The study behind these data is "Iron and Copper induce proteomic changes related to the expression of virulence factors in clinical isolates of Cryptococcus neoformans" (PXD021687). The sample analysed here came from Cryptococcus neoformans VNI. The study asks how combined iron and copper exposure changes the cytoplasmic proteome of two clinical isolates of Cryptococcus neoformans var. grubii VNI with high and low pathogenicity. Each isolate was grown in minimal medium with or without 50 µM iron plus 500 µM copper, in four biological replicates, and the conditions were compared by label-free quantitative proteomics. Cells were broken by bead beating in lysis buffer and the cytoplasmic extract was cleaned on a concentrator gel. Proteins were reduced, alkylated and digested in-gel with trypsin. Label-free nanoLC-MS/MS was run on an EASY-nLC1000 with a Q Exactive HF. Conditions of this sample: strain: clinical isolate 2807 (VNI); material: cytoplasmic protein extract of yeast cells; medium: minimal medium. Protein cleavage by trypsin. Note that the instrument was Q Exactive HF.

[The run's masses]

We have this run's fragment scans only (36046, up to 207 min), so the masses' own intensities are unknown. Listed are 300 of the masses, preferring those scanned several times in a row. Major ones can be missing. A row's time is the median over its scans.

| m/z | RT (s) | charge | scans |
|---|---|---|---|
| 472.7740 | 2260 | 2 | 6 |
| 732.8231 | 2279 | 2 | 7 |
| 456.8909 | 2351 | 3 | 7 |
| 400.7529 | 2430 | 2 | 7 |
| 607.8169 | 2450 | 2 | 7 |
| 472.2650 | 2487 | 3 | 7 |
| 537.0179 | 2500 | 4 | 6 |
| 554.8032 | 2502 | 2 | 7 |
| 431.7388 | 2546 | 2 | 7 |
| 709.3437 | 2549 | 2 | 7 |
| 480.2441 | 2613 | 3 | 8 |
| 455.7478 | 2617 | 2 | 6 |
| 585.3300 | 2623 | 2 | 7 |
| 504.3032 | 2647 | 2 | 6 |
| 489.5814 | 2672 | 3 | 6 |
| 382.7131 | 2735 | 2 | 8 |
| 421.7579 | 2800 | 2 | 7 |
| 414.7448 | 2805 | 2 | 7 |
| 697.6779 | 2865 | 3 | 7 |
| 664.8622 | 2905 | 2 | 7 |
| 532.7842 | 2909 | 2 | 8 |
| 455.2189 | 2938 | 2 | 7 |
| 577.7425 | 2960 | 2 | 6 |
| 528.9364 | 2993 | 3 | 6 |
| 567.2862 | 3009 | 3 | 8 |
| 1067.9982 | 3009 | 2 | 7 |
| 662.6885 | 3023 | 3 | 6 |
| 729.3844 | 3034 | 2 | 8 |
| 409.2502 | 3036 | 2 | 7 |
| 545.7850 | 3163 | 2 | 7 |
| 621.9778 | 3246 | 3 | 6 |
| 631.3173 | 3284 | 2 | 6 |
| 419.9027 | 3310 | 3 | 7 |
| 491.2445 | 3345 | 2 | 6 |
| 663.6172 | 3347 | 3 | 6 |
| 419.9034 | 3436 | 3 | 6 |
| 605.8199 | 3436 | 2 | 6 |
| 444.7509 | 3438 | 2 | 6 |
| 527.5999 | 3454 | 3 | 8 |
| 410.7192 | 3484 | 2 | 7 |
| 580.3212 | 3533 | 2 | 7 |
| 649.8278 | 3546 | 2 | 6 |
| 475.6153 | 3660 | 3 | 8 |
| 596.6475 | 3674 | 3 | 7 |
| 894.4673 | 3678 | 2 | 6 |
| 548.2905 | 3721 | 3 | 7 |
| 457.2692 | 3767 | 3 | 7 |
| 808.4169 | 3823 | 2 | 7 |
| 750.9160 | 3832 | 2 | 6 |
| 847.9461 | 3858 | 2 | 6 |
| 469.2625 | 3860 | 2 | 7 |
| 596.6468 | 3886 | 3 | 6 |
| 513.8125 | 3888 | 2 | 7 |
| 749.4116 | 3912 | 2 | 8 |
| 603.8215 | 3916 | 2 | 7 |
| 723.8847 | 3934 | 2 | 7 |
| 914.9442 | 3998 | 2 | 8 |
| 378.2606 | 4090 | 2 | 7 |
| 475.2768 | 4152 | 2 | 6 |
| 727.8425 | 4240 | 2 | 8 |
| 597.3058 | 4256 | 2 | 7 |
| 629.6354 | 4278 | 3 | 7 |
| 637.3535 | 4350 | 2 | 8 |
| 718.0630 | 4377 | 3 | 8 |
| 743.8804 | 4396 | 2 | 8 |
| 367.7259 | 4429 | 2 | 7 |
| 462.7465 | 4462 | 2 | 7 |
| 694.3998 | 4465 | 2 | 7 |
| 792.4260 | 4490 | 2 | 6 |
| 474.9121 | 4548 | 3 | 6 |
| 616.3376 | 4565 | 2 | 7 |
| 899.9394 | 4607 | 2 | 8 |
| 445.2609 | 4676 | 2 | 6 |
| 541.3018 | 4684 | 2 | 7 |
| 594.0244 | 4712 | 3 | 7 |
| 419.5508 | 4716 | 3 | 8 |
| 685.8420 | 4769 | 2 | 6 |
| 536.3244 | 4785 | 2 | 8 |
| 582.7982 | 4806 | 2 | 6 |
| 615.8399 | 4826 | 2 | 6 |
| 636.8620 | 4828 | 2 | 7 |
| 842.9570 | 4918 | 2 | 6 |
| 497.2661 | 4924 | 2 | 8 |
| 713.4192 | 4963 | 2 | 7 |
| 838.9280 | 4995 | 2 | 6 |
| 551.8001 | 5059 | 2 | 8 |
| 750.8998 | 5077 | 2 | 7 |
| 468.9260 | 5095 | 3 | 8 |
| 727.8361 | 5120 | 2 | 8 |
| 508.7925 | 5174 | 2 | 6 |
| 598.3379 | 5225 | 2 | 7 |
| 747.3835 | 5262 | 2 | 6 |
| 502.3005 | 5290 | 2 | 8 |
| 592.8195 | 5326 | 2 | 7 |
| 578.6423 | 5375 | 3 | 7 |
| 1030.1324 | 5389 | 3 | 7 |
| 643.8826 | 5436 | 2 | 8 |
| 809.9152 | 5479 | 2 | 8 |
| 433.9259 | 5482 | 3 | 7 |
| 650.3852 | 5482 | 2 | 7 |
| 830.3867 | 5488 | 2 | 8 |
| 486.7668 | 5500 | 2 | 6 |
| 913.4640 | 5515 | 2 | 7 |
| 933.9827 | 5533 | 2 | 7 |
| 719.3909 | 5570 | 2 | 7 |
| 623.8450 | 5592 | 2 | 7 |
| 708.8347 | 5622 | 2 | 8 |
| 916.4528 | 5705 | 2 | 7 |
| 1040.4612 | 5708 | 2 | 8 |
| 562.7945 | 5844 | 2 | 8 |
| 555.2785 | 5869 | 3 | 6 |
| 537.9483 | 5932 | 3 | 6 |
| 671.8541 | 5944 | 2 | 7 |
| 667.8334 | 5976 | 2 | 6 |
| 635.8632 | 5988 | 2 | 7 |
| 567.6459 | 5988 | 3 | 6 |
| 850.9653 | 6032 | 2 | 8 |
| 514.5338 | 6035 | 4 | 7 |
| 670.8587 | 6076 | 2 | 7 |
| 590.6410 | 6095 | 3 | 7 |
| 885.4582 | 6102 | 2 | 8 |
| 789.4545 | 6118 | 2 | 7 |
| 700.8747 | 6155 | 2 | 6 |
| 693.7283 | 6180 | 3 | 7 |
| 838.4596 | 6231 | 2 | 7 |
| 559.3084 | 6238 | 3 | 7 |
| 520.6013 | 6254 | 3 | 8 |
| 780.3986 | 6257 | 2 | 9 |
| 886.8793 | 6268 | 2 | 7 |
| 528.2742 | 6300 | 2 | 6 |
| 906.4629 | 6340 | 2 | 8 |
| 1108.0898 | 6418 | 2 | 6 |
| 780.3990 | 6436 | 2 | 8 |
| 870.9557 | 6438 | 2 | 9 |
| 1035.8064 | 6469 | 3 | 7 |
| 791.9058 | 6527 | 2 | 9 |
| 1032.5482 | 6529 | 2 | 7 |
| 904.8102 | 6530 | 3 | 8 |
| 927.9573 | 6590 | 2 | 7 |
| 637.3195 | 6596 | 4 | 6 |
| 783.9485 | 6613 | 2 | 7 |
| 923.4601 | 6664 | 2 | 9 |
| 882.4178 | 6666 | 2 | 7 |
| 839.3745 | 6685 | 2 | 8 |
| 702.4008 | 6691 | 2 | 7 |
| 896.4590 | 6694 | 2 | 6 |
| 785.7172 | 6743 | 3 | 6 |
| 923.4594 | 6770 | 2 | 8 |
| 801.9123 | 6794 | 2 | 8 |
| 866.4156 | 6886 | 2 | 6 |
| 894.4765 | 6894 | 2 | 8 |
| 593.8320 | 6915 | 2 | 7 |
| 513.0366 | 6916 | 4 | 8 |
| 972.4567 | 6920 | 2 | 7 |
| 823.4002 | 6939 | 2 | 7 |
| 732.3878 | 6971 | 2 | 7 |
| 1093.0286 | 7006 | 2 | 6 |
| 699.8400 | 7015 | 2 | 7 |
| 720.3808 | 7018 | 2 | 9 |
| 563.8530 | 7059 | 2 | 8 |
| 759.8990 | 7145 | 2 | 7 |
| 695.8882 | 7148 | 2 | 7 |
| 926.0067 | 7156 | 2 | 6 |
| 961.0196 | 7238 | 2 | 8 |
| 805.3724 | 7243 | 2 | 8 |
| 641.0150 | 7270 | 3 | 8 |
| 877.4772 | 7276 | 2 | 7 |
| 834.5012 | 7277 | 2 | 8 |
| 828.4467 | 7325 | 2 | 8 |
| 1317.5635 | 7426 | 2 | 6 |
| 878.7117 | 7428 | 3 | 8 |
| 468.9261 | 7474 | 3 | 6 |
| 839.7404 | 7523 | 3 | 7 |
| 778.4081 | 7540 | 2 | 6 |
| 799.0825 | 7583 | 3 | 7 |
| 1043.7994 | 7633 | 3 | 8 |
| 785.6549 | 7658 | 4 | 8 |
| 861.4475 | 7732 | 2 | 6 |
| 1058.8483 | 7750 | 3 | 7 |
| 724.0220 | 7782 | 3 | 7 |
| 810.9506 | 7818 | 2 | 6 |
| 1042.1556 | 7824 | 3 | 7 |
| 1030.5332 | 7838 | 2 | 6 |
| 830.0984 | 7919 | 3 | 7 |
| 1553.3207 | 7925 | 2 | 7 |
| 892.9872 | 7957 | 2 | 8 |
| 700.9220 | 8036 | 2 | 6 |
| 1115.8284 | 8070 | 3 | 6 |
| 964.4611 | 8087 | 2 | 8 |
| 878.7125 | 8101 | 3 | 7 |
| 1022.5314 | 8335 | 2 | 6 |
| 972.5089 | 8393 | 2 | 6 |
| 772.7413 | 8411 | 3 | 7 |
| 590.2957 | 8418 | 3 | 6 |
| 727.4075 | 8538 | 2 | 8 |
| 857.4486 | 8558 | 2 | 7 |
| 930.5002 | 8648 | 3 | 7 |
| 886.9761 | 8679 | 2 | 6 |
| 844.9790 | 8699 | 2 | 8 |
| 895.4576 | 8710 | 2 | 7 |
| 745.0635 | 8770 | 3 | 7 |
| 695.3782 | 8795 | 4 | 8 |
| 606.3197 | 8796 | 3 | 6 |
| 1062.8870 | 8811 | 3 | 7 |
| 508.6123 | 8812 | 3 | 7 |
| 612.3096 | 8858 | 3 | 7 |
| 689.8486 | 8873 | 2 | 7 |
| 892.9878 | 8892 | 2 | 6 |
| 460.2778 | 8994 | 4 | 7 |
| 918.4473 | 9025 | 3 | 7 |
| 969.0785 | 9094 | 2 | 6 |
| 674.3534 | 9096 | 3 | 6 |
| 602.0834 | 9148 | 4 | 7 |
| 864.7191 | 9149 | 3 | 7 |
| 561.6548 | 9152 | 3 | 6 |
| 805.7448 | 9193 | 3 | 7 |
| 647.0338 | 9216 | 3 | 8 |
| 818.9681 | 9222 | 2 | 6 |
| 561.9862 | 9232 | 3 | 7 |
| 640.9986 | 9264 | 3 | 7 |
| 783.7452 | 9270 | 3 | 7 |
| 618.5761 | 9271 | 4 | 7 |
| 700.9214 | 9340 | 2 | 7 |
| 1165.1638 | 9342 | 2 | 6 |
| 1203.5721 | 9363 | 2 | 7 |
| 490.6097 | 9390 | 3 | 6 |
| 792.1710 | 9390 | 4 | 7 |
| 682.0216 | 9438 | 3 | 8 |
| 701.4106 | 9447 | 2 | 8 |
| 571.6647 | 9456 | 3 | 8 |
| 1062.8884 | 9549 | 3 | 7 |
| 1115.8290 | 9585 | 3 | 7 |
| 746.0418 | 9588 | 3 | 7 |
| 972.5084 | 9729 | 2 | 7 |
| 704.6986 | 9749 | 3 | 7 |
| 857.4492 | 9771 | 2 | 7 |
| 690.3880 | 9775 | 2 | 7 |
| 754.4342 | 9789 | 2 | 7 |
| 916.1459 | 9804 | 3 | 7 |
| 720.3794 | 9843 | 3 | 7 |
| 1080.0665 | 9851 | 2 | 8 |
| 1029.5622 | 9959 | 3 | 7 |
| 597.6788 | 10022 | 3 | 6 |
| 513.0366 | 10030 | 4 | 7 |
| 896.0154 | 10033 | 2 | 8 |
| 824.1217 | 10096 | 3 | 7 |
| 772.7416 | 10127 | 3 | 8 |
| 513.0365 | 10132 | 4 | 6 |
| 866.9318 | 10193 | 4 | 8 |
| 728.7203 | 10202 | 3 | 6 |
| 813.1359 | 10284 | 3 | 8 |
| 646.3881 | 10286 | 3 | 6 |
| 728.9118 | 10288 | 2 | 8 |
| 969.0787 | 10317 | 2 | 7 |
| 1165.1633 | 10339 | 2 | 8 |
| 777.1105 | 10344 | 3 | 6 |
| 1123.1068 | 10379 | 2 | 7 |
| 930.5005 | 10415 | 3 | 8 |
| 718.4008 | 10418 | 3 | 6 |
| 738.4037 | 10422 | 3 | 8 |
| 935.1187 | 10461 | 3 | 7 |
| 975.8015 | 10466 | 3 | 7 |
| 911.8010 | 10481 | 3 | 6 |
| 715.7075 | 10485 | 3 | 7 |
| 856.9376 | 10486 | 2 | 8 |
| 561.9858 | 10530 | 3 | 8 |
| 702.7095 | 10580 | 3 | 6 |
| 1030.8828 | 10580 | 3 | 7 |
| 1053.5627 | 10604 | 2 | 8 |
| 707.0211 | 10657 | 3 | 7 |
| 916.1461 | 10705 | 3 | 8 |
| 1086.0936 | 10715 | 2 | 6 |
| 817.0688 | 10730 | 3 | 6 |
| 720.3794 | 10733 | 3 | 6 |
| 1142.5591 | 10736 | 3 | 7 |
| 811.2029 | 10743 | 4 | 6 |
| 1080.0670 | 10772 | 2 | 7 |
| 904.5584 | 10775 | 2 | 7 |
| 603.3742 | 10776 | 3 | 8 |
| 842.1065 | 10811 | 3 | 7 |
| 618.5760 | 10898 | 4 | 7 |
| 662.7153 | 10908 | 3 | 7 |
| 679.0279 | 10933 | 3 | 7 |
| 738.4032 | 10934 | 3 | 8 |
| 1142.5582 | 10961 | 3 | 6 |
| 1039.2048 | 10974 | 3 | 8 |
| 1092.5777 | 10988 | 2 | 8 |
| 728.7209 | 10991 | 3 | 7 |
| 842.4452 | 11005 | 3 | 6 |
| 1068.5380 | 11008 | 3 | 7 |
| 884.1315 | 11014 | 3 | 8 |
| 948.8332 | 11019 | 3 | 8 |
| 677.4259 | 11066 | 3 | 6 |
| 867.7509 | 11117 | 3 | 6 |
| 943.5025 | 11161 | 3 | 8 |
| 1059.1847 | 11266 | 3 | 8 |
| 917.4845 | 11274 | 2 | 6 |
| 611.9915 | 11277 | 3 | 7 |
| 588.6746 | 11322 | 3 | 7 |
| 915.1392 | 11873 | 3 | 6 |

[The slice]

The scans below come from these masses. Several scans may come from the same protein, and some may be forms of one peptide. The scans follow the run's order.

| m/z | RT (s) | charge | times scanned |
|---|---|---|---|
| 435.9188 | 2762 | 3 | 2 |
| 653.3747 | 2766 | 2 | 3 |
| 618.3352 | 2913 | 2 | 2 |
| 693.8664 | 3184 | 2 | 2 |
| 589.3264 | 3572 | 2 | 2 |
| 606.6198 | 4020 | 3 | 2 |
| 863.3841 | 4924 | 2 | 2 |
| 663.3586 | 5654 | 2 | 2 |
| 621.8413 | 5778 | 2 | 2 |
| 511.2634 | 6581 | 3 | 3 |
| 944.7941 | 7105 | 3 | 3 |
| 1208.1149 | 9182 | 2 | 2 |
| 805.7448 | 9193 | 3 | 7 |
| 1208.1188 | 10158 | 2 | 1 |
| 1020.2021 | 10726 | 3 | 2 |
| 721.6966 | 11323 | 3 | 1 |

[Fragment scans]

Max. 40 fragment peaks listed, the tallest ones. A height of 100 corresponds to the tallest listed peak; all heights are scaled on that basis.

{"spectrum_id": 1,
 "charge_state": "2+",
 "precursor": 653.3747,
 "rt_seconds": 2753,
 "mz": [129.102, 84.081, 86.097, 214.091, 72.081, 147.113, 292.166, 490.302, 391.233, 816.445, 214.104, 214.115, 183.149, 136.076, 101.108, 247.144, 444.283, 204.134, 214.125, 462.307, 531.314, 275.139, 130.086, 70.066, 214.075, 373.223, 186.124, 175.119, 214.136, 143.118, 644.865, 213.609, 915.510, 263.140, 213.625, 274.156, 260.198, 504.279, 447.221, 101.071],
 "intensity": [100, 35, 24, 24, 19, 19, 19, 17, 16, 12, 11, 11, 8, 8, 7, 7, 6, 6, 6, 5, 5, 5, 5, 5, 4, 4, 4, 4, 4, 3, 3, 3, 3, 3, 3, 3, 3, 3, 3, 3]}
Labelled peaks:
147.113,y1+ +K
260.198,y2+ +I
444.283,y4+ +PS
531.314,y5+ +S
816.445,y8+ +GEV
915.510,y9+ +V
292.166,b2+ +KY
391.233,b3+ +V
490.302,b4+ +V
129.102,y1-H2O+
130.086,y1-NH3+
274.156,b2-H2O+
275.139,b2-NH3+
373.223,b3-H2O+
101.108,a1+
462.307,a4+
644.865,precursor-NH3++
263.140,int(YV)
70.066,immonium P
72.081,immonium V
84.081,immonium K-NH3
86.097,immonium L/I
136.076,immonium Y
Putative IDs: {"KYVVGEVSPSIK": "99%"}
Source protein: Protein disulfide-isomerase (CNAG_06240, J9VW50)

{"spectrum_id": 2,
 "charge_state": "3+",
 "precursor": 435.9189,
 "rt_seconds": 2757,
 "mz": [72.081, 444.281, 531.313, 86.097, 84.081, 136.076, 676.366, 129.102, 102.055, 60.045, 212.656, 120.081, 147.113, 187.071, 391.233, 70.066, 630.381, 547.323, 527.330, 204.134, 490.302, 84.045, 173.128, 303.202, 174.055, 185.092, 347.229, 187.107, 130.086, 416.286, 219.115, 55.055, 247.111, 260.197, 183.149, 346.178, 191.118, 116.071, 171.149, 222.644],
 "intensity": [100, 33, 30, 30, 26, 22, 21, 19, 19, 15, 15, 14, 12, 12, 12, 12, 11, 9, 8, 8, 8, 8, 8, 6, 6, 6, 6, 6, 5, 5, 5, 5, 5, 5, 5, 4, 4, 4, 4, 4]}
Same neutral mass as scan 1, at another charge and at about the same time. Recurring here: that scan's b3+, b4+, y1+, y2+, y4+ and y5+.
Labelled peaks:
147.113,y1+ +K
260.197,y2+ +I
347.229,y3+ +S
444.281,y4+ +P
222.644,y4++
531.313,y5+ +S
630.381,y6+ +V
391.233,b3+ +KYV
490.302,b4+ +V
547.323,b5+ +G
676.366,b6+ +E
129.102,y1-H2O+
130.086,y1-NH3+
185.092,int(SP)
187.071,int(GE)
187.107,int(VS)
60.045,immonium S
70.066,immonium P
72.081,immonium V
84.045,immonium E-H2O
84.081,immonium K-NH3
86.097,immonium L/I
102.055,immonium E
136.076,immonium Y
Putative IDs: {"KYVVGEVSPSIK": "99%"}
Source protein: Protein disulfide-isomerase (CNAG_06240, J9VW50)

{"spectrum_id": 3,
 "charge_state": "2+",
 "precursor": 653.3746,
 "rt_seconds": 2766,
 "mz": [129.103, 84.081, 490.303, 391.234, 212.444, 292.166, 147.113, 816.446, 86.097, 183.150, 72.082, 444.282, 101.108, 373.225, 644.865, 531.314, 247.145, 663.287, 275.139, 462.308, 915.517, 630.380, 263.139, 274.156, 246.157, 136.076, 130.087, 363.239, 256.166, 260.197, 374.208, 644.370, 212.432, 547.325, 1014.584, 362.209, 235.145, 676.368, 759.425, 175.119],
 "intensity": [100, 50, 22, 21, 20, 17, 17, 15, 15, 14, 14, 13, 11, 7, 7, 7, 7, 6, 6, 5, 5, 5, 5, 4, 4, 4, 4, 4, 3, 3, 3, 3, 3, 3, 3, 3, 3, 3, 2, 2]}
Same precursor as scan 1 and at about the same time. Shared peaks include that scan's b3+, b4+, y1+, y2+, y4+, y5+, y8+ and y9+.
Labelled peaks:
147.113,y1+ +K
260.197,y2+ +I
444.282,y4+ +PS
531.314,y5+ +S
630.380,y6+ +V
759.425,y7+ +E
816.446,y8+ +G
915.517,y9+ +V
1014.584,y10+ +V
292.166,b2+ +KY
391.234,b3+ +V
490.303,b4+ +V
547.325,b5+ +G
676.368,b6+ +E
129.103,y1-H2O+
130.087,y1-NH3+
274.156,b2-H2O+
275.139,b2-NH3+
373.225,b3-H2O+
374.208,b3-NH3+
101.108,a1+
363.239,a3+
462.308,a4+
644.370,precursor-H2O++
644.865,precursor-NH3++
235.145,int(YV-CO)
256.166,int(VVG)
263.139,int(YV)
362.209,int(YVV)
72.082,immonium V
84.081,immonium K-NH3
86.097,immonium L/I
136.076,immonium Y
Putative IDs: {"KYVVGEVSPSIK": "99%"}
Source protein: Protein disulfide-isomerase (CNAG_06240, J9VW50)

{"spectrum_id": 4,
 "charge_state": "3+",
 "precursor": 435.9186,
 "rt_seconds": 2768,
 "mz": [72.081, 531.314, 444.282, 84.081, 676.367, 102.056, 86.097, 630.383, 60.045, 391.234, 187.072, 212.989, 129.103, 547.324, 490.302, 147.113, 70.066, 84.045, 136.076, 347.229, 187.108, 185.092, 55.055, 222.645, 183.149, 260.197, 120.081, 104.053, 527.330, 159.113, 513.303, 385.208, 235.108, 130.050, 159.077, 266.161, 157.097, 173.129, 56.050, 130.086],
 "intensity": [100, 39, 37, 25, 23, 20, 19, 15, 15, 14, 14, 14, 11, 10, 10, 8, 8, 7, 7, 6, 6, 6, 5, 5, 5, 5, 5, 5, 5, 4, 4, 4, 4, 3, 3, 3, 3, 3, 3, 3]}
Same neutral mass as scan 3, in a different charge state and at about the same time. The peaks in common include scan 3's b4+, b5+, b6+, y1+, y2+, y4+, y5+ and y6+.
Labelled peaks:
147.113,y1+ +K
260.197,y2+ +I
347.229,y3+ +S
444.282,y4+ +P
222.645,y4++
531.314,y5+ +S
266.161,y5++
630.383,y6+ +V
391.234,b3+ +KYV
490.302,b4+ +V
547.324,b5+ +G
676.367,b6+ +E
129.103,y1-H2O+
130.086,y1-NH3+
513.303,y5-H2O+
157.097,int(VG)
159.077,int(GE-CO)
159.113,int(VS-CO)
185.092,int(SP)
187.072,int(GE)
187.108,int(VS)
385.208,int(VVGE)
60.045,immonium S
70.066,immonium P
72.081,immonium V
84.045,immonium E-H2O
84.081,immonium K-NH3
86.097,immonium L/I
102.056,immonium E
136.076,immonium Y
Putative IDs: {"KYVVGEVSPSIK": "99%"}
Source protein: Protein disulfide-isomerase (CNAG_06240, J9VW50)

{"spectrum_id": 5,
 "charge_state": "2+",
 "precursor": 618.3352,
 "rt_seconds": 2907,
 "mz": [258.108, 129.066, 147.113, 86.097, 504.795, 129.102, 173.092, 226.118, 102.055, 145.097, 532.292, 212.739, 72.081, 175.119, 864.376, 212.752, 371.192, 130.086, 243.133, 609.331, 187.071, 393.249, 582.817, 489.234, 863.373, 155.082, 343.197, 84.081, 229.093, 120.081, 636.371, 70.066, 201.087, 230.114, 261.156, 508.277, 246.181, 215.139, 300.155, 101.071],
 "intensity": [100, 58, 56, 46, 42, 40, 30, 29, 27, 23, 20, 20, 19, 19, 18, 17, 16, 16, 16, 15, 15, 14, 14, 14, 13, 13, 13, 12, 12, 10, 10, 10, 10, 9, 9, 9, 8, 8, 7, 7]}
Labelled peaks:
147.113,y1+ +K
246.181,y2+ +V
393.249,y3+ +F
508.277,y4+ +D
636.371,y5+ +K
532.292,y9++
582.817,y10++ +T
173.092,b2+ +AT
129.102,y1-H2O+
130.086,y1-NH3+
155.082,b2-H2O+
226.118,b3-H2O+
145.097,a2+
609.331,precursor-H2O++
72.081,immonium V
84.081,immonium K-NH3
86.097,immonium L/I
102.055,immonium E
120.081,immonium F
Putative IDs: {"ATAENIKDFVK": "99%"}
Source protein: Protein disulfide-isomerase (CNAG_06240, J9VW50)

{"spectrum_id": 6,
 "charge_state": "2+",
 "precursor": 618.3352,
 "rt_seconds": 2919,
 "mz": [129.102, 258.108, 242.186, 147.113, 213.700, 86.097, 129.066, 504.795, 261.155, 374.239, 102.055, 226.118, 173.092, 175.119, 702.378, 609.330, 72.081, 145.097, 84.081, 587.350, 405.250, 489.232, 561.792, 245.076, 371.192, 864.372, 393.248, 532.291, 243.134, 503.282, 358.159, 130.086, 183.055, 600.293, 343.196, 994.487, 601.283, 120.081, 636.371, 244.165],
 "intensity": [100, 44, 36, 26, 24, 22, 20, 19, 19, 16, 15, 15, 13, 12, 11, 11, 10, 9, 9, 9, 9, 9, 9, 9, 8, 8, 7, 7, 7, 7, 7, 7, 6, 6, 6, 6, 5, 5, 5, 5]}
Same precursor as scan 5 and at about the same time. Shared peaks include that scan's b2+, y1+, y3+, y5+ and y9++.
Labelled peaks:
147.113,y1+ +K
393.248,y3+ +FV
636.371,y5+ +KD
532.291,y9++
173.092,b2+ +AT
600.293,b6+
129.102,y1-H2O+
130.086,y1-NH3+
226.118,b3-H2O+
145.097,a2+
609.330,precursor-H2O++
72.081,immonium V
84.081,immonium K-NH3
86.097,immonium L/I
102.055,immonium E
120.081,immonium F
Putative IDs: {"ATAENIKDFVK": "90%"}
Source protein: Protein disulfide-isomerase (CNAG_06240, J9VW50)

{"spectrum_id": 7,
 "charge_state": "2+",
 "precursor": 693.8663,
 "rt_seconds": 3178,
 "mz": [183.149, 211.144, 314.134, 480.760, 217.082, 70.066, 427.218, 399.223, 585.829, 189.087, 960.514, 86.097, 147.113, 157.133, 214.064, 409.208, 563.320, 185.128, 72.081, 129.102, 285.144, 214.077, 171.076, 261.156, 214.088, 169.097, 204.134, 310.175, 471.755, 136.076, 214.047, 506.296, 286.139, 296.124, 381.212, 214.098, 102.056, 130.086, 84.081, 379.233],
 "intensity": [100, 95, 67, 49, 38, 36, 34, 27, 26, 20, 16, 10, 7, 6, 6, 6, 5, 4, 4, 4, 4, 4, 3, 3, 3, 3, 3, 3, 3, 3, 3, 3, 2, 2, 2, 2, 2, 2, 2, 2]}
Labelled peaks:
147.113,y1+ +K
310.175,y2+ +Y
506.296,y4+ +PV
563.320,y5+ +G
960.514,y9+
480.760,y9++
585.829,y11++ +PI
217.082,b2+ +SE
314.134,b3+ +P
427.218,b4+ +I
129.102,y1-H2O+
130.086,y1-NH3+
471.755,y9-H2O++
296.124,b3-H2O+
409.208,b4-H2O+
189.087,a2+
286.139,a3+
399.223,a4+
169.097,int(PA)
183.149,int(PI-CO)
211.144,int(PI)
379.233,int(PIPA)
70.066,immonium P
72.081,immonium V
84.081,immonium K-NH3
86.097,immonium L/I
102.056,immonium E
136.076,immonium Y
Putative IDs: {"SEPIPATQGPVYK": "99%"}
Source protein: Protein disulfide-isomerase (CNAG_06240, J9VW50)

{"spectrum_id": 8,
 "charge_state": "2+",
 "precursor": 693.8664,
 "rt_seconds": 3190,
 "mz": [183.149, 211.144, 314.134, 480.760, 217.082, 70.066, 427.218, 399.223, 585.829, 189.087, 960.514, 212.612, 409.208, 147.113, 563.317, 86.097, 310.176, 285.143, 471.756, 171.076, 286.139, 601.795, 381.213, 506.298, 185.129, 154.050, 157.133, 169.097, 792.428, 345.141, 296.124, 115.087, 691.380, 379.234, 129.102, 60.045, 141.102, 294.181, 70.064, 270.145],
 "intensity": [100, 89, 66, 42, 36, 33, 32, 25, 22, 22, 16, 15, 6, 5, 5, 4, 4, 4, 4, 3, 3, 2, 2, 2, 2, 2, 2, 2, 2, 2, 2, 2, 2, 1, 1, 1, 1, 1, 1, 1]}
Same precursor as scan 7 and at about the same time. The peaks in common include scan 7's b4+, y1+, y2+, y4+, y5+, y9+, y9++ and y11++.
Labelled peaks:
147.113,y1+ +K
310.176,y2+ +Y
506.298,y4+ +PV
563.317,y5+ +G
691.380,y6+ +Q
792.428,y7+ +T
960.514,y9+ +PA
480.760,y9++
585.829,y11++ +PI
217.082,b2+ +SE
314.134,b3+ +P
427.218,b4+ +I
129.102,y1-H2O+
471.756,y9-H2O++
296.124,b3-H2O+
409.208,b4-H2O+
60.045,a1+
189.087,a2+
286.139,a3+
399.223,a4+
141.102,int(PA-CO)
169.097,int(PA)
183.149,int(PI-CO)
211.144,int(PI)
270.145,int(PAT)
379.234,int(PIPA)
70.066,immonium P
86.097,immonium L/I
Putative IDs: {"SEPIPATQGPVYK": "99%"}
Source protein: Protein disulfide-isomerase (CNAG_06240, J9VW50)

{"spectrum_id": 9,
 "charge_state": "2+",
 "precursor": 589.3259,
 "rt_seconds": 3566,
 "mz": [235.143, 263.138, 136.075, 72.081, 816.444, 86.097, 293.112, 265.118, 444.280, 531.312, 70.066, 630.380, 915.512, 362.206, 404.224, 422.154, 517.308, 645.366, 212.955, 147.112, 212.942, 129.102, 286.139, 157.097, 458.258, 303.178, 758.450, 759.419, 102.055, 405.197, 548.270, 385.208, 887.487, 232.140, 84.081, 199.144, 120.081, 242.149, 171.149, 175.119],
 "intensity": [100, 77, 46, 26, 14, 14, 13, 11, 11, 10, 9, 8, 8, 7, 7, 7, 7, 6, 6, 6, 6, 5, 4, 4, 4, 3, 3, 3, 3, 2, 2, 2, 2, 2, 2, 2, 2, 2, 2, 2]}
Compared with scan 4, the neutral mass is about 128.10 Da lighter. Recurring here: scan 4's y1+, y4+, y5+ and y6+. Shifted by that mass: that scan's b3+ to 263.138 (b2+ here), b4+ to 362.206 (b3+ here), b6+ to 548.270 (b5+ here).
Labelled peaks:
147.112,y1+ +K
444.280,y4+ +PSI
531.312,y5+ +S
630.380,y6+ +V
759.419,y7+ +E
816.444,y8+ +G
915.512,y9+ +V
458.258,y9++
263.138,b2+ +YV
362.206,b3+ +V
548.270,b5+ +GE
129.102,y1-H2O+
235.143,a2+
157.097,int(VG)
171.149,int(VV-CO)
199.144,int(VV)
286.139,int(VGE)
385.208,int(VVGE)
70.066,immonium P
72.081,immonium V
84.081,immonium K-NH3
86.097,immonium L/I
102.055,immonium E
136.075,immonium Y
Putative IDs: {"YVVGEVSPSIK": "99%"}
Source protein: Protein disulfide-isomerase (CNAG_06240, J9VW50)
Another precursor seems to contribute: YEELQITAGR, charge 2, m/z 590.30; its peaks: y1+ 175.119, y2+ 232.140, b2+ 293.112, y3+ 303.178, y4+ 404.224, b3+ 422.154, y5+ 517.308, y6+ 645.366, y7+ 758.450, y8+ 887.487

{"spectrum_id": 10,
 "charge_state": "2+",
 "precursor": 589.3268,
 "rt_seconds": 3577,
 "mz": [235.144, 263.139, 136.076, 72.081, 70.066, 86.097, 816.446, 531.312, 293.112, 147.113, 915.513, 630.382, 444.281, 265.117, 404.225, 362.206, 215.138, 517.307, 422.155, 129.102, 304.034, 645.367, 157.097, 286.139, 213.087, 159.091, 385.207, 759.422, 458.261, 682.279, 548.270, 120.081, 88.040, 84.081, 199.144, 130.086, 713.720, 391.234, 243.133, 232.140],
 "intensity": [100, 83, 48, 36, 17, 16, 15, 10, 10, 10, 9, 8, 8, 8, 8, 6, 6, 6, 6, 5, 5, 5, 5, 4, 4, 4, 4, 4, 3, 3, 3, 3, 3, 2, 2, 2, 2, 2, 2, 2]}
Same precursor as scan 9 and at about the same time. Shared peaks include that scan's y1+, y4+, y5+, y6+, y7+, y8+, y9+ and y9++.
Labelled peaks:
147.113,y1+ +K
444.281,y4+ +PSI
531.312,y5+ +S
630.382,y6+ +V
759.422,y7+ +E
816.446,y8+ +G
915.513,y9+ +V
458.261,y9++
263.139,b2+ +YV
362.206,b3+ +V
548.270,b5+ +GE
129.102,y1-H2O+
130.086,y1-NH3+
235.144,a2+
157.097,int(VG)
199.144,int(VV)
286.139,int(VGE)
385.207,int(VVGE)
70.066,immonium P
72.081,immonium V
84.081,immonium K-NH3
86.097,immonium L/I
136.076,immonium Y
Putative IDs: {"YVVGEVSPSIK": "99%"}
Source protein: Protein disulfide-isomerase (CNAG_06240, J9VW50)
Another precursor seems to contribute: YEELQITAGR, charge 2, m/z 590.30; its peaks: y2+ 232.140, b2+ 293.112, y4+ 404.225, b3+ 422.155, y5+ 517.307, y6+ 645.367

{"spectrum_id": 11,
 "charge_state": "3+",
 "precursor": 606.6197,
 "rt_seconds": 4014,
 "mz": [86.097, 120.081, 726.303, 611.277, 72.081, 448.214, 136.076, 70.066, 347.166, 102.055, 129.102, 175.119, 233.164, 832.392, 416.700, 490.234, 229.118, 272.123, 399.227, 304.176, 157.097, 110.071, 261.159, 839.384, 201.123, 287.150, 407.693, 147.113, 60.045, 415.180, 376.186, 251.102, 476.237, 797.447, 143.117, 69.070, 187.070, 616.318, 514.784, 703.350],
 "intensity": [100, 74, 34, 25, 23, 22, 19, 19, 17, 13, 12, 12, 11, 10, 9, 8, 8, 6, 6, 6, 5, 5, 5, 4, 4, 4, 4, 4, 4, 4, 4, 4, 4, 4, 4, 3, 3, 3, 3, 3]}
Labelled peaks:
175.119,y1+ +R
347.166,y3+ +GD
448.214,y4+ +T
611.277,y5+ +Y
726.303,y6+ +D
839.384,y7+ +I
304.176,b2+ +FR
616.318,b6+
703.350,b7+ +S
832.392,b8+ +E
416.700,b8++
490.234,b9++ +F
287.150,b2-NH3+
407.693,b8-H2O++
201.123,int(ID-CO)
229.118,int(ID)
233.164,int(FI-CO)
261.159,int(FI)
376.186,int(FID)
60.045,immonium S
70.066,immonium P
86.097,immonium L/I
102.055,immonium E
120.081,immonium F
136.076,immonium Y
Putative IDs: {"FRPAGSSEFIDYTGDR": "99%"}
Source protein: Protein disulfide-isomerase (CNAG_06240, J9VW50)

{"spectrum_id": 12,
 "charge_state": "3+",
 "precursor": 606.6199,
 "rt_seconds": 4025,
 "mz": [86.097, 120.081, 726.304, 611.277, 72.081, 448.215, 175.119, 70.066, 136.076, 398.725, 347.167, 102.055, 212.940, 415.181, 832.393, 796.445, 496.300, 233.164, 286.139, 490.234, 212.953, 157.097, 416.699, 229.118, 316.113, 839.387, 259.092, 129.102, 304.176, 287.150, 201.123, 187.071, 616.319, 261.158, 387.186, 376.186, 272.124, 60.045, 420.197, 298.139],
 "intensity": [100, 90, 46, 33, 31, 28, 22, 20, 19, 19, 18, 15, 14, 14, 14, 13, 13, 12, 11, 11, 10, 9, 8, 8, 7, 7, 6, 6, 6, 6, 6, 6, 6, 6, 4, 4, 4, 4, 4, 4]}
Same precursor as scan 11 and at about the same time. The peaks in common include scan 11's b8++, b9++, y1+, y3+, y4+, y5+, y6+ and y7+.
Labelled peaks:
175.119,y1+ +R
347.167,y3+ +GD
448.215,y4+ +T
611.277,y5+ +Y
726.304,y6+ +D
839.387,y7+ +I
420.197,y7++
304.176,b2+ +FR
616.319,b6+
832.393,b8+ +SE
416.699,b8++
490.234,b9++ +F
287.150,b2-NH3+
201.123,int(ID-CO)
229.118,int(ID)
233.164,int(FI-CO)
261.158,int(FI)
376.186,int(FID)
60.045,immonium S
70.066,immonium P
86.097,immonium L/I
102.055,immonium E
120.081,immonium F
136.076,immonium Y
Putative IDs: {"FRPAGSSEFIDYTGDR": "99%"}
Source protein: Protein disulfide-isomerase (CNAG_06240, J9VW50)

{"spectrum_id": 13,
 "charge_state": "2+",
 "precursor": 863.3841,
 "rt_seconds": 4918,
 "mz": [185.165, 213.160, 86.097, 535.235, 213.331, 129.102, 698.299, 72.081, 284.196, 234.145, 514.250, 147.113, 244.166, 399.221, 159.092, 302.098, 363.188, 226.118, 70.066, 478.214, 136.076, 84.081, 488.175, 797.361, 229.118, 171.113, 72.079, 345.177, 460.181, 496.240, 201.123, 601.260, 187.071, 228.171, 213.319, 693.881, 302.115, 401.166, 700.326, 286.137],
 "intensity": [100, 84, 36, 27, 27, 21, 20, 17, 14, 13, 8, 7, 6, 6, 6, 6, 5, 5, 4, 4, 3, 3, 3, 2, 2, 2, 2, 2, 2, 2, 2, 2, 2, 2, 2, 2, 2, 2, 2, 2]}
Labelled peaks:
147.113,y1+ +K
234.145,y2+ +S
363.188,y3+ +E
478.214,y4+ +D
535.235,y5+ +G
698.299,y6+ +Y
797.361,y7+ +V
213.160,b2+ +LV
284.196,b3+ +A
399.221,b4+ +D
514.250,b5+ +D
700.326,b6+ +W
129.102,y1-H2O+
345.177,y3-H2O+
496.240,b5-H2O+
185.165,a2+
171.113,int(VA)
187.071,int(AD)
286.137,int(VAD)
302.098,int(ADD)
302.115,int(DW)
401.166,int(VADD)
488.175,int(ADDW)
72.081,immonium V
84.081,immonium K-NH3
86.097,immonium L/I
136.076,immonium Y
159.092,immonium W
Putative IDs: {"LVADDWDNVYGDESK": "99%"}
Source protein: Protein disulfide-isomerase (CNAG_06240, J9VW50)

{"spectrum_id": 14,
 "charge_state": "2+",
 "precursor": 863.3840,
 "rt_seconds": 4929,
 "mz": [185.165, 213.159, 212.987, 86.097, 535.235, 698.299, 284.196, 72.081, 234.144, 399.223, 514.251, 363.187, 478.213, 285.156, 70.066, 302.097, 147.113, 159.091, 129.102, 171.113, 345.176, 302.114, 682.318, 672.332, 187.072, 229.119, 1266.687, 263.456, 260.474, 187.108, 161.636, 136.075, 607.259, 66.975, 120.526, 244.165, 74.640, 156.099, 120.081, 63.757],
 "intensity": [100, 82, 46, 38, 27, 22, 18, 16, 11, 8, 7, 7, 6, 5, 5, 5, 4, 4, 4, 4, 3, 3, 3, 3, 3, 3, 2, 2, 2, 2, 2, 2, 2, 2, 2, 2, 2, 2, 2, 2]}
Same precursor as scan 13 and at about the same time. Recurring here: scan 13's b4+, b5+, y1+, y2+, y3+, y4+, y5+ and y6+.
Labelled peaks:
147.113,y1+ +K
234.144,y2+ +S
363.187,y3+ +E
478.213,y4+ +D
535.235,y5+ +G
698.299,y6+ +Y
213.159,b2+ +LV
284.196,b3+ +A
399.223,b4+ +D
514.251,b5+ +D
129.102,y1-H2O+
345.176,y3-H2O+
682.318,b6-H2O+
185.165,a2+
171.113,int(VA)
187.072,int(AD)
302.097,int(ADD)
302.114,int(DW)
72.081,immonium V
86.097,immonium L/I
136.075,immonium Y
159.091,immonium W
Putative IDs: {"LVADDWDNVYGDESK": "99%"}
Source protein: Protein disulfide-isomerase (CNAG_06240, J9VW50)

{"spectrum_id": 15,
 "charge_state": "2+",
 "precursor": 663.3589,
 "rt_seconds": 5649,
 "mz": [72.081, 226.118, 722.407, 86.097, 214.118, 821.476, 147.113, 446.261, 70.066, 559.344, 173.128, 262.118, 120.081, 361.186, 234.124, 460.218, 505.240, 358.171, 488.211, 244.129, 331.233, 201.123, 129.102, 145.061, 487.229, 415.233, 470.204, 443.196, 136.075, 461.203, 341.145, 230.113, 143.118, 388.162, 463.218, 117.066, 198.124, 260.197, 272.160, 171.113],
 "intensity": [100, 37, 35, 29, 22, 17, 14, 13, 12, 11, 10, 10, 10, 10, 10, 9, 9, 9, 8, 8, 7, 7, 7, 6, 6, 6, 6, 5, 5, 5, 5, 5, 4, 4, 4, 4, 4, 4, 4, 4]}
Labelled peaks:
147.113,y1+ +K
260.197,y2+ +I
331.233,y3+ +A
446.261,y4+ +D
559.344,y5+ +I
722.407,y6+ +Y
821.476,y7+ +V
145.061,b2+ +GS
244.129,b3+ +V
358.171,b4+ +N
505.240,b5+ +F
129.102,y1-H2O+
226.118,b3-H2O+
341.145,b4-NH3+
487.229,b5-H2O+
488.211,b5-NH3+
117.066,a2+
214.118,int(VN)
234.124,int(NF-CO)
262.118,int(NF)
361.186,int(VNF)
463.218,int(YIDA)
72.081,immonium V
86.097,immonium L/I
120.081,immonium F
136.075,immonium Y
Putative IDs: {"GSVNFVYIDAIK": "99%"}
Source protein: Protein disulfide-isomerase (CNAG_06240, J9VW50)

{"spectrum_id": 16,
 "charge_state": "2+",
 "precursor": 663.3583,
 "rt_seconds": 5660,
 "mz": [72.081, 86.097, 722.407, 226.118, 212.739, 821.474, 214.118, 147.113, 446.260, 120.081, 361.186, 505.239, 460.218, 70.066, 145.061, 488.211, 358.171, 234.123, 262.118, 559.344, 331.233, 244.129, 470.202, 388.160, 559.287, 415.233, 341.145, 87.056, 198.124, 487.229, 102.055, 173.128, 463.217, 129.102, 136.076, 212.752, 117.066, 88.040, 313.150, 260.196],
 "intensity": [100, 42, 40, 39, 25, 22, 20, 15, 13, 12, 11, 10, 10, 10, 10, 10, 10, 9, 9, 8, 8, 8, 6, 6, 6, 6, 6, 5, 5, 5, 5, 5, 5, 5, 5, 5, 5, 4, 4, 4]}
The same precursor as scan 15 and at about the same time. Recurring here: scan 15's b5+, y1+, y2+, y3+, y4+, y5+, y6+ and y7+.
Labelled peaks:
147.113,y1+ +K
260.196,y2+ +I
331.233,y3+ +A
446.260,y4+ +D
559.344,y5+ +I
722.407,y6+ +Y
821.474,y7+ +V
145.061,b2+ +GS
244.129,b3+ +V
358.171,b4+ +N
505.239,b5+ +F
129.102,y1-H2O+
226.118,b3-H2O+
341.145,b4-NH3+
487.229,b5-H2O+
488.211,b5-NH3+
117.066,a2+
214.118,int(VN)
234.123,int(NF-CO)
262.118,int(NF)
361.186,int(VNF)
463.217,int(YIDA)
72.081,immonium V
86.097,immonium L/I
87.056,immonium N
88.040,immonium D
120.081,immonium F
136.076,immonium Y
Putative IDs: {"GSVNFVYIDAIK": "99%"}
Source protein: Protein disulfide-isomerase (CNAG_06240, J9VW50)

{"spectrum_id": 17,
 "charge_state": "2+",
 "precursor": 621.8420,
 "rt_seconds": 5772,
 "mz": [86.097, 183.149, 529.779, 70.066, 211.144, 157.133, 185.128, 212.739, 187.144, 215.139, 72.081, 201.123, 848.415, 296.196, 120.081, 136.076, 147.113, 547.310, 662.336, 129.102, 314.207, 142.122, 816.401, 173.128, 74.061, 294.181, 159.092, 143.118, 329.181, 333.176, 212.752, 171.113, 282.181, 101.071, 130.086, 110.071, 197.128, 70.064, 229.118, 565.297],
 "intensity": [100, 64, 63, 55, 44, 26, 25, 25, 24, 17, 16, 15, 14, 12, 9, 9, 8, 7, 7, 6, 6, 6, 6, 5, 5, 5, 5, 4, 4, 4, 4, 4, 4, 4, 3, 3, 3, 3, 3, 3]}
Labelled peaks:
147.113,y1+ +K
333.176,y3+ +GE
547.310,y5+ +TL
662.336,y6+ +D
848.415,y7+ +W
529.779,y9++ +PI
565.297,y10++ +A
185.128,b2+ +LA
282.181,b3+ +P
129.102,y1-H2O+
130.086,y1-NH3+
157.133,a2+
143.118,int(LG-CO)
171.113,int(LG)
183.149,int(PI-CO)
187.144,int(TL-CO)
197.128,int(TL-H2O)
211.144,int(PI)
215.139,int(TL)
70.066,immonium P
74.061,immonium T
86.097,immonium L/I
159.092,immonium W
Putative IDs: {"LAPIWDTLGEK": "99%"}
Source protein: Protein disulfide-isomerase (CNAG_06240, J9VW50)

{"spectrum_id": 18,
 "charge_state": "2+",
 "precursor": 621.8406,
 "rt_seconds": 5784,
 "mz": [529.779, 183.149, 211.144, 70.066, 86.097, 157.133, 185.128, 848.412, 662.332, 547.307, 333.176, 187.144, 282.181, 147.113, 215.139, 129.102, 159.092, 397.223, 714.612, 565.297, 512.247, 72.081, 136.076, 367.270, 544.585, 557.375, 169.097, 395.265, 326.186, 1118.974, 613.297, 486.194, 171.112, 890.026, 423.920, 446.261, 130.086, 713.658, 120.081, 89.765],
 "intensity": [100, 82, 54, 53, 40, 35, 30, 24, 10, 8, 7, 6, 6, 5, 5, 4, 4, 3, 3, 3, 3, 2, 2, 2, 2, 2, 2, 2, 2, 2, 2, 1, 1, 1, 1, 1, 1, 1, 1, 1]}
Same precursor as scan 17 and at about the same time. Shared peaks include that scan's b3+, y1+, y3+, y5+, y6+, y7+, y9++ and y10++.
Labelled peaks:
147.113,y1+ +K
333.176,y3+ +GE
446.261,y4+ +L
547.307,y5+ +T
662.332,y6+ +D
848.412,y7+ +W
529.779,y9++ +PI
565.297,y10++ +A
185.128,b2+ +LA
282.181,b3+ +P
395.265,b4+ +I
129.102,y1-H2O+
130.086,y1-NH3+
157.133,a2+
367.270,a4+
169.097,int(AP)
171.112,int(LG)
183.149,int(PI-CO)
187.144,int(TL-CO)
211.144,int(PI)
215.139,int(TL)
397.223,int(PIW)
512.247,int(PIWD)
613.297,int(PIWDT)
70.066,immonium P
86.097,immonium L/I
159.092,immonium W
Putative IDs: {"LAPIWDTLGEK": "99%"}
Source protein: Protein disulfide-isomerase (CNAG_06240, J9VW50)

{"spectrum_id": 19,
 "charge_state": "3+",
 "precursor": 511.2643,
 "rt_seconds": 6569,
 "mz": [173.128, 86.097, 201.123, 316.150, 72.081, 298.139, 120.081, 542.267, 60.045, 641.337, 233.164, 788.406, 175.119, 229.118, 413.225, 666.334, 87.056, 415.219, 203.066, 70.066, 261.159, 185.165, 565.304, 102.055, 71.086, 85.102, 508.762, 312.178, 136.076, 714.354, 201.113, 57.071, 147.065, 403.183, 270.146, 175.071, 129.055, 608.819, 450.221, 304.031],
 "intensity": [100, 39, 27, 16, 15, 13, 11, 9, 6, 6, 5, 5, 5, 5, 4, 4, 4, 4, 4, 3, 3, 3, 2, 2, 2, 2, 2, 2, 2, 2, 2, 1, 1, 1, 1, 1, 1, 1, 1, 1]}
Labelled peaks:
175.119,y1+ +R
312.178,y2+ +H
413.225,y3+ +T
542.267,y4+ +E
641.337,y5+ +V
788.406,y6+ +F
508.762,y8++ +VE
565.304,y9++ +L
608.819,y10++ +S
666.334,y11++ +D
201.123,b2+ +SL
316.150,b3+ +D
403.183,b4+ +S
450.221,y7-H2O++
298.139,b3-H2O+
60.045,a1+
173.128,a2+
175.071,int(DS-CO)
203.066,int(DS)
229.118,int(LD)
415.219,int(DSLV)
72.081,immonium V
86.097,immonium L/I
102.055,immonium E
120.081,immonium F
Putative IDs: {"SLDSLVEFVETHR": "99%"}
Source protein: Protein disulfide-isomerase (CNAG_06240, J9VW50)

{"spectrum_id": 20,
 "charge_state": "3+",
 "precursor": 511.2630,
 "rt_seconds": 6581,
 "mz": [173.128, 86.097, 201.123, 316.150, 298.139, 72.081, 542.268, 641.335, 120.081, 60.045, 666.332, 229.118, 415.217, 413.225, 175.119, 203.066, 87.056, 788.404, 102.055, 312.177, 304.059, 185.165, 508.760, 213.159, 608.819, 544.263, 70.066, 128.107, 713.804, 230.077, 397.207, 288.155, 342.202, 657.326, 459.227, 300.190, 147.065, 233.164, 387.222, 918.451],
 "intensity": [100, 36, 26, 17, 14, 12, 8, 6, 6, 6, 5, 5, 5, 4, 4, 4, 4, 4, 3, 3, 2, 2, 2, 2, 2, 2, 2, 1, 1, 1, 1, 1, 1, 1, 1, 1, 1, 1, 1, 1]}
Same precursor as scan 19 and at about the same time. Recurring here: that scan's y2+, y3+, y4+, y5+, y6+, y8++, y10++ and y11++.
Labelled peaks:
175.119,y1+ +R
312.177,y2+ +H
413.225,y3+ +T
542.268,y4+ +E
641.335,y5+ +V
788.404,y6+ +F
459.227,y7++ +E
508.760,y8++ +V
608.819,y10++ +SL
666.332,y11++ +D
201.123,b2+ +SL
316.150,b3+ +D
657.326,y11-H2O++
298.139,b3-H2O+
60.045,a1+
173.128,a2+
288.155,a3+
185.165,int(LV-CO)
203.066,int(DS)
213.159,int(LV)
229.118,int(LD)
300.190,int(SLV)
342.202,int(LVE)
415.217,int(DSLV)
72.081,immonium V
86.097,immonium L/I
102.055,immonium E
120.081,immonium F
Putative IDs: {"SLDSLVEFVETHR": "99%"}
Source protein: Protein disulfide-isomerase (CNAG_06240, J9VW50)

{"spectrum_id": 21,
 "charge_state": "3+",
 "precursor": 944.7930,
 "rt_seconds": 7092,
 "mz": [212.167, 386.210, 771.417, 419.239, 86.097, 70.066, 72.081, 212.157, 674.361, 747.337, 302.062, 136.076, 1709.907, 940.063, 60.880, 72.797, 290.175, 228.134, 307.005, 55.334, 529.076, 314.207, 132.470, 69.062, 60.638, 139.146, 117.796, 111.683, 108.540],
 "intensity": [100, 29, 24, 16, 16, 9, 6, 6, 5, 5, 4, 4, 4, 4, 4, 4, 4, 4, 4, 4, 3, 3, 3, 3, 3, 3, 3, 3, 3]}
Labelled peaks:
419.239,y3+ +PFR
674.361,y6+ +PSA
771.417,y7+ +P
386.210,y7++
747.337,b7+
70.066,immonium P
86.097,immonium L/I
136.076,immonium Y
Putative IDs: {"YAGNNNIIIAQMDATENDIPPSAPFR": "60%", "anything else": "40%"}
Source protein: Protein disulfide-isomerase (CNAG_06240, J9VW50), if the peptide is right

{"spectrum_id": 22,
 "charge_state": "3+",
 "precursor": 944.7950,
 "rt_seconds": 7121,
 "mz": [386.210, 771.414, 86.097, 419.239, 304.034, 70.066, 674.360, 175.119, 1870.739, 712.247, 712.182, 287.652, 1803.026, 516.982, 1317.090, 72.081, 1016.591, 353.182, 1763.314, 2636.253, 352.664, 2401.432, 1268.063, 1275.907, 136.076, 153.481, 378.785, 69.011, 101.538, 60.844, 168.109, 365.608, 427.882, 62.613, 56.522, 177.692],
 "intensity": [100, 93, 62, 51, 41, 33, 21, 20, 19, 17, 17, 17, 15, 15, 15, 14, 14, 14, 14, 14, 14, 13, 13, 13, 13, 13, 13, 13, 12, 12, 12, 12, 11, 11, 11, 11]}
Labelled peaks:
175.119,y1+ +R
419.239,y3+ +PF
674.360,y6+ +PSA
771.414,y7+ +P
386.210,y7++
353.182,int(PPSA)
70.066,immonium P
86.097,immonium L/I
136.076,immonium Y
Putative IDs: {"YAGNNNIIIAQMDATENDIPPSAPFR": "60%", "anything else": "40%"}
Source protein: Protein disulfide-isomerase (CNAG_06240, J9VW50), if the peptide is right

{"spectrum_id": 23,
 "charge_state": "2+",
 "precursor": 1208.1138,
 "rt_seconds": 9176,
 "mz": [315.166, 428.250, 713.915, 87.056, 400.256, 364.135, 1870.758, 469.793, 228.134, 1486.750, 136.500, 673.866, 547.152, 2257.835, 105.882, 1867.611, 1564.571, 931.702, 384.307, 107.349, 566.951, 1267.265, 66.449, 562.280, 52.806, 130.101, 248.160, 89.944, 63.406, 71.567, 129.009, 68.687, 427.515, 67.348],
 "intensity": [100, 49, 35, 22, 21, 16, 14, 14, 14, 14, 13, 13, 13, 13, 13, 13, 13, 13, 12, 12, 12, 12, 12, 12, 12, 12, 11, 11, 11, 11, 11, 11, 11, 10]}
Labelled peaks:
248.160,y2+ +TK
562.280,y5+ +ADQ
315.166,b3+ +SLN
428.250,b4+ +L
400.256,a4+
87.056,immonium N
Putative IDs: {"SLNLPGDSWPAFVIQDLADQTK": "60%", "anything else": "40%"}
Source protein: Protein disulfide-isomerase (CNAG_06240, J9VW50), if the peptide is right

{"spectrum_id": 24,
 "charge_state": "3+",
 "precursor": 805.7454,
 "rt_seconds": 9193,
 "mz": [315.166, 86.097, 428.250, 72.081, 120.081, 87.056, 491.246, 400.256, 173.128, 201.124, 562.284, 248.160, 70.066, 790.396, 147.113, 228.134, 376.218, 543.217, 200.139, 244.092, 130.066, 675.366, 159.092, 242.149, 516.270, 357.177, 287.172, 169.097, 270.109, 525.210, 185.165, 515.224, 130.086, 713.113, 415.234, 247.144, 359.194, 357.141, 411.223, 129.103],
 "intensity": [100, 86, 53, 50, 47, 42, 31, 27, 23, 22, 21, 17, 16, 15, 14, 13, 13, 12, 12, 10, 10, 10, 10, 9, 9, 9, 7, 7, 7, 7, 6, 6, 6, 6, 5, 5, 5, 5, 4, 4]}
Labelled peaks:
147.113,y1+ +K
248.160,y2+ +T
376.218,y3+ +Q
491.246,y4+ +D
562.284,y5+ +A
675.366,y6+ +L
790.396,y7+ +D
516.270,y9++ +IQ
201.124,b2+ +SL
315.166,b3+ +N
428.250,b4+ +L
129.103,y1-H2O+
130.086,y1-NH3+
359.194,y3-NH3+
411.223,b4-NH3+
173.128,a2+
287.172,a3+
400.256,a4+
169.097,int(PA)
200.139,int(LN-CO)
228.134,int(LN)
242.149,int(IQ)
244.092,int(QD)
247.144,int(FV)
270.109,int(PGD)
357.141,int(PGDS)
357.177,int(IQD)
415.234,int(PAFV)
543.217,int(PGDSW)
70.066,immonium P
72.081,immonium V
86.097,immonium L/I
87.056,immonium N
120.081,immonium F
159.092,immonium W
Putative IDs: {"SLNLPGDSWPAFVIQDLADQTK": "99%"}
Source protein: Protein disulfide-isomerase (CNAG_06240, J9VW50)

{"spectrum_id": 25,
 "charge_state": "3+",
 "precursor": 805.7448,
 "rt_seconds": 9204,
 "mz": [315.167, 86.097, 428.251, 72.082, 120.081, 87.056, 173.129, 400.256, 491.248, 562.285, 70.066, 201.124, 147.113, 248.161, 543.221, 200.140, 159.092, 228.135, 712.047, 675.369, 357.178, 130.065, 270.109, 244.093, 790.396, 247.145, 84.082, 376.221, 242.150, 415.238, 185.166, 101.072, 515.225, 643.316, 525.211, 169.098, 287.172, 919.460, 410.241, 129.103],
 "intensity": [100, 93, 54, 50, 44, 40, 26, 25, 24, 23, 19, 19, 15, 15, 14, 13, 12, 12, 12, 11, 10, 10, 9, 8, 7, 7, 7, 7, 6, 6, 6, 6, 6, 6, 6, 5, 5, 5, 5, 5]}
The same precursor as scan 24 and at about the same time. The peaks in common include scan 24's b4+, y1+, y2+, y3+, y4+, y5+, y6+ and y7+.
Labelled peaks:
147.113,y1+ +K
248.161,y2+ +T
376.221,y3+ +Q
491.248,y4+ +D
562.285,y5+ +A
675.369,y6+ +L
790.396,y7+ +D
201.124,b2+ +SL
315.167,b3+ +N
428.251,b4+ +L
129.103,y1-H2O+
410.241,b4-H2O+
173.129,a2+
287.172,a3+
400.256,a4+
169.098,int(PA)
200.140,int(LN-CO)
228.135,int(LN)
242.150,int(IQ)
244.093,int(QD)
247.145,int(FV)
270.109,int(PGD)
357.178,int(IQD)
415.238,int(PAFV)
543.221,int(PGDSW)
70.066,immonium P
72.082,immonium V
84.082,immonium K-NH3
86.097,immonium L/I
87.056,immonium N
101.072,immonium Q
120.081,immonium F
159.092,immonium W
Putative IDs: {"SLNLPGDSWPAFVIQDLADQTK": "90%"}
Source protein: Protein disulfide-isomerase (CNAG_06240, J9VW50)

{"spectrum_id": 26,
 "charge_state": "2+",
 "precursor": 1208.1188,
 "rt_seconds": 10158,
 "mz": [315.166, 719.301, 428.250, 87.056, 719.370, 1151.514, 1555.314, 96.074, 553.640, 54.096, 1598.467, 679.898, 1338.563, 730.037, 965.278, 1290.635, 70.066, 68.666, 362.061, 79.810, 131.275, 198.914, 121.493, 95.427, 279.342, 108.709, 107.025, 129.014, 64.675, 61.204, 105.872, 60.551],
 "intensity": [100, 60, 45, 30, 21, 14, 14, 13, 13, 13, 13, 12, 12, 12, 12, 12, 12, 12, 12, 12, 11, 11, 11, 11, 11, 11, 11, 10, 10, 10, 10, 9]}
Labelled peaks:
315.166,b3+ +SLN
428.250,b4+ +L
70.066,immonium P
87.056,immonium N
Putative IDs: {"SLNLPGDSWPAFVIQDLADQTK": "60%", "anything else": "40%"}
Source protein: Protein disulfide-isomerase (CNAG_06240, J9VW50), if the peptide is right

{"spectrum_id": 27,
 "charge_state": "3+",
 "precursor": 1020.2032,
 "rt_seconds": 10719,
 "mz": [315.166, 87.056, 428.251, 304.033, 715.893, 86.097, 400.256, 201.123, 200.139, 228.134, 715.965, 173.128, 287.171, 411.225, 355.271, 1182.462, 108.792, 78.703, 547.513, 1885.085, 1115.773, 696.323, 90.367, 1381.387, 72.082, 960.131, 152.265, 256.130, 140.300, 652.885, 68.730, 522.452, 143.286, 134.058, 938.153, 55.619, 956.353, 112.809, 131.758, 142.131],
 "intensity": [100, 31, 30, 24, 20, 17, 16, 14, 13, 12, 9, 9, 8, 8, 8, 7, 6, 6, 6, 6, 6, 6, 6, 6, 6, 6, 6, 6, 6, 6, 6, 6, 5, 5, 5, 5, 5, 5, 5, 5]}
Compared with scan 24, the neutral mass is about 643.37 Da heavier. Shared peaks include that scan's b2+, b3+ and b4+.
Labelled peaks:
201.123,b2+ +SL
315.166,b3+ +N
428.251,b4+ +L
400.256,y4-H2O+
411.225,b4-NH3+
173.128,a2+
287.171,a3+
200.139,int(LN-CO)
228.134,int(LN)
72.082,immonium V
86.097,immonium L/I
87.056,immonium N
Putative IDs: {"SLNLPGDSWPAFVIQDLADQTKFPLTGK": "60%", "anything else": "40%"}
Source protein: Protein disulfide-isomerase (CNAG_06240, J9VW50), if the peptide is right

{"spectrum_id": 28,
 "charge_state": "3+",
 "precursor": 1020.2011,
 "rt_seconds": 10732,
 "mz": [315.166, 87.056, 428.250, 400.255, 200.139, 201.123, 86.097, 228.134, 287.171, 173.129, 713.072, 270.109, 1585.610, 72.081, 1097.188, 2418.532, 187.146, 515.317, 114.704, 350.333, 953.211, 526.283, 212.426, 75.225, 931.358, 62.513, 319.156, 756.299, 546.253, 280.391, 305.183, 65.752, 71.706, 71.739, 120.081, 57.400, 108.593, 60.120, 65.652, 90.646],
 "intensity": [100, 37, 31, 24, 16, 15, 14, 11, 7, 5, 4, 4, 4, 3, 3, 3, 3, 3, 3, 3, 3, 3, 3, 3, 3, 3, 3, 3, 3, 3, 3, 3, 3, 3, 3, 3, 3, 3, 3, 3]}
Against scan 24, the neutral mass is about 643.37 Da heavier. Recurring here: that scan's b2+, b3+ and b4+.
Labelled peaks:
305.183,y3+ +TGK
515.317,y5+ +PL
201.123,b2+ +SL
315.166,b3+ +N
428.250,b4+ +L
400.255,y4-H2O+
173.129,a2+
287.171,a3+
200.139,int(LN-CO)
228.134,int(LN)
270.109,int(PGD)
72.081,immonium V
86.097,immonium L/I
87.056,immonium N
120.081,immonium F
Putative IDs: {"SLNLPGDSWPAFVIQDLADQTKFPLTGK": "60%", "anything else": "40%"}
Source protein: Protein disulfide-isomerase (CNAG_06240, J9VW50), if the peptide is right

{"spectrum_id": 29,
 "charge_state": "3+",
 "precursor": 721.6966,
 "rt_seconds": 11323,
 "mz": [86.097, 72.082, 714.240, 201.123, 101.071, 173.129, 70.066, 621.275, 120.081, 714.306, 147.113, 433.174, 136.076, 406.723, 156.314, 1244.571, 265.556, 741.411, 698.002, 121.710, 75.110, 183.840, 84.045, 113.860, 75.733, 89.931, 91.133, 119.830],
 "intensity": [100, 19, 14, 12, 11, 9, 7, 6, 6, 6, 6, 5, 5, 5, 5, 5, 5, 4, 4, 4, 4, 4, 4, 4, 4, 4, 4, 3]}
Labelled peaks: none made
Putative IDs: unassigned

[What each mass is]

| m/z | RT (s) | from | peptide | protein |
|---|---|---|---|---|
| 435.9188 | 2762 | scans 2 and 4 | KYVVGEVSPSIK | Protein disulfide-isomerase (J9VW50) |
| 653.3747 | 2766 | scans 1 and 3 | KYVVGEVSPSIK | Protein disulfide-isomerase (J9VW50) |
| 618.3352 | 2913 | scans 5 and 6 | ATAENIKDFVK | Protein disulfide-isomerase (J9VW50) |
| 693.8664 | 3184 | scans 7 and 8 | SEPIPATQGPVYK | Protein disulfide-isomerase (J9VW50) |
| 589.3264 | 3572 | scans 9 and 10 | YVVGEVSPSIK | Protein disulfide-isomerase (J9VW50) |
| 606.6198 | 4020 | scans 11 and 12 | FRPAGSSEFIDYTGDR | Protein disulfide-isomerase (J9VW50) |
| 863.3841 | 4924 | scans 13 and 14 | LVADDWDNVYGDESK | Protein disulfide-isomerase (J9VW50) |
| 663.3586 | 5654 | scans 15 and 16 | GSVNFVYIDAIK | Protein disulfide-isomerase (J9VW50) |
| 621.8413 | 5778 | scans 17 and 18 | LAPIWDTLGEK | Protein disulfide-isomerase (J9VW50) |
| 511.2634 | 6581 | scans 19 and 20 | SLDSLVEFVETHR | Protein disulfide-isomerase (J9VW50) |
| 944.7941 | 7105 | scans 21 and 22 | YAGNNNIIIAQMDATENDIPPSAPFR (uncertain) | Protein disulfide-isomerase (J9VW50), if the peptide is right |
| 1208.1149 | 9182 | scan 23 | SLNLPGDSWPAFVIQDLADQTK (uncertain) | Protein disulfide-isomerase (J9VW50), if the peptide is right |
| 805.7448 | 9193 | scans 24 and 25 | SLNLPGDSWPAFVIQDLADQTK | Protein disulfide-isomerase (J9VW50) |
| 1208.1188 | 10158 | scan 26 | SLNLPGDSWPAFVIQDLADQTK (uncertain) | Protein disulfide-isomerase (J9VW50), if the peptide is right |
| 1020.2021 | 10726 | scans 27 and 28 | SLNLPGDSWPAFVIQDLADQTKFPLTGK (uncertain) | Protein disulfide-isomerase (J9VW50), if the peptide is right |
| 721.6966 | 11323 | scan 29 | unknown | - |

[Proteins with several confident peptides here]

- Scans 1, 2, 3, 4, 5, 6, 7, 8, 9, 10, 11, 12, 13, 14, 15, 16, 17, 18, 19, 20, 24 and 25: 10 peptides of Protein disulfide-isomerase (CNAG_06240, J9VW50). These scans cover residues 283-294, 301-322, 329-379, 396-406 and 441-469 of its 492 residues. Scans 21, 22, 23, 26, 27 and 28 may belong here too.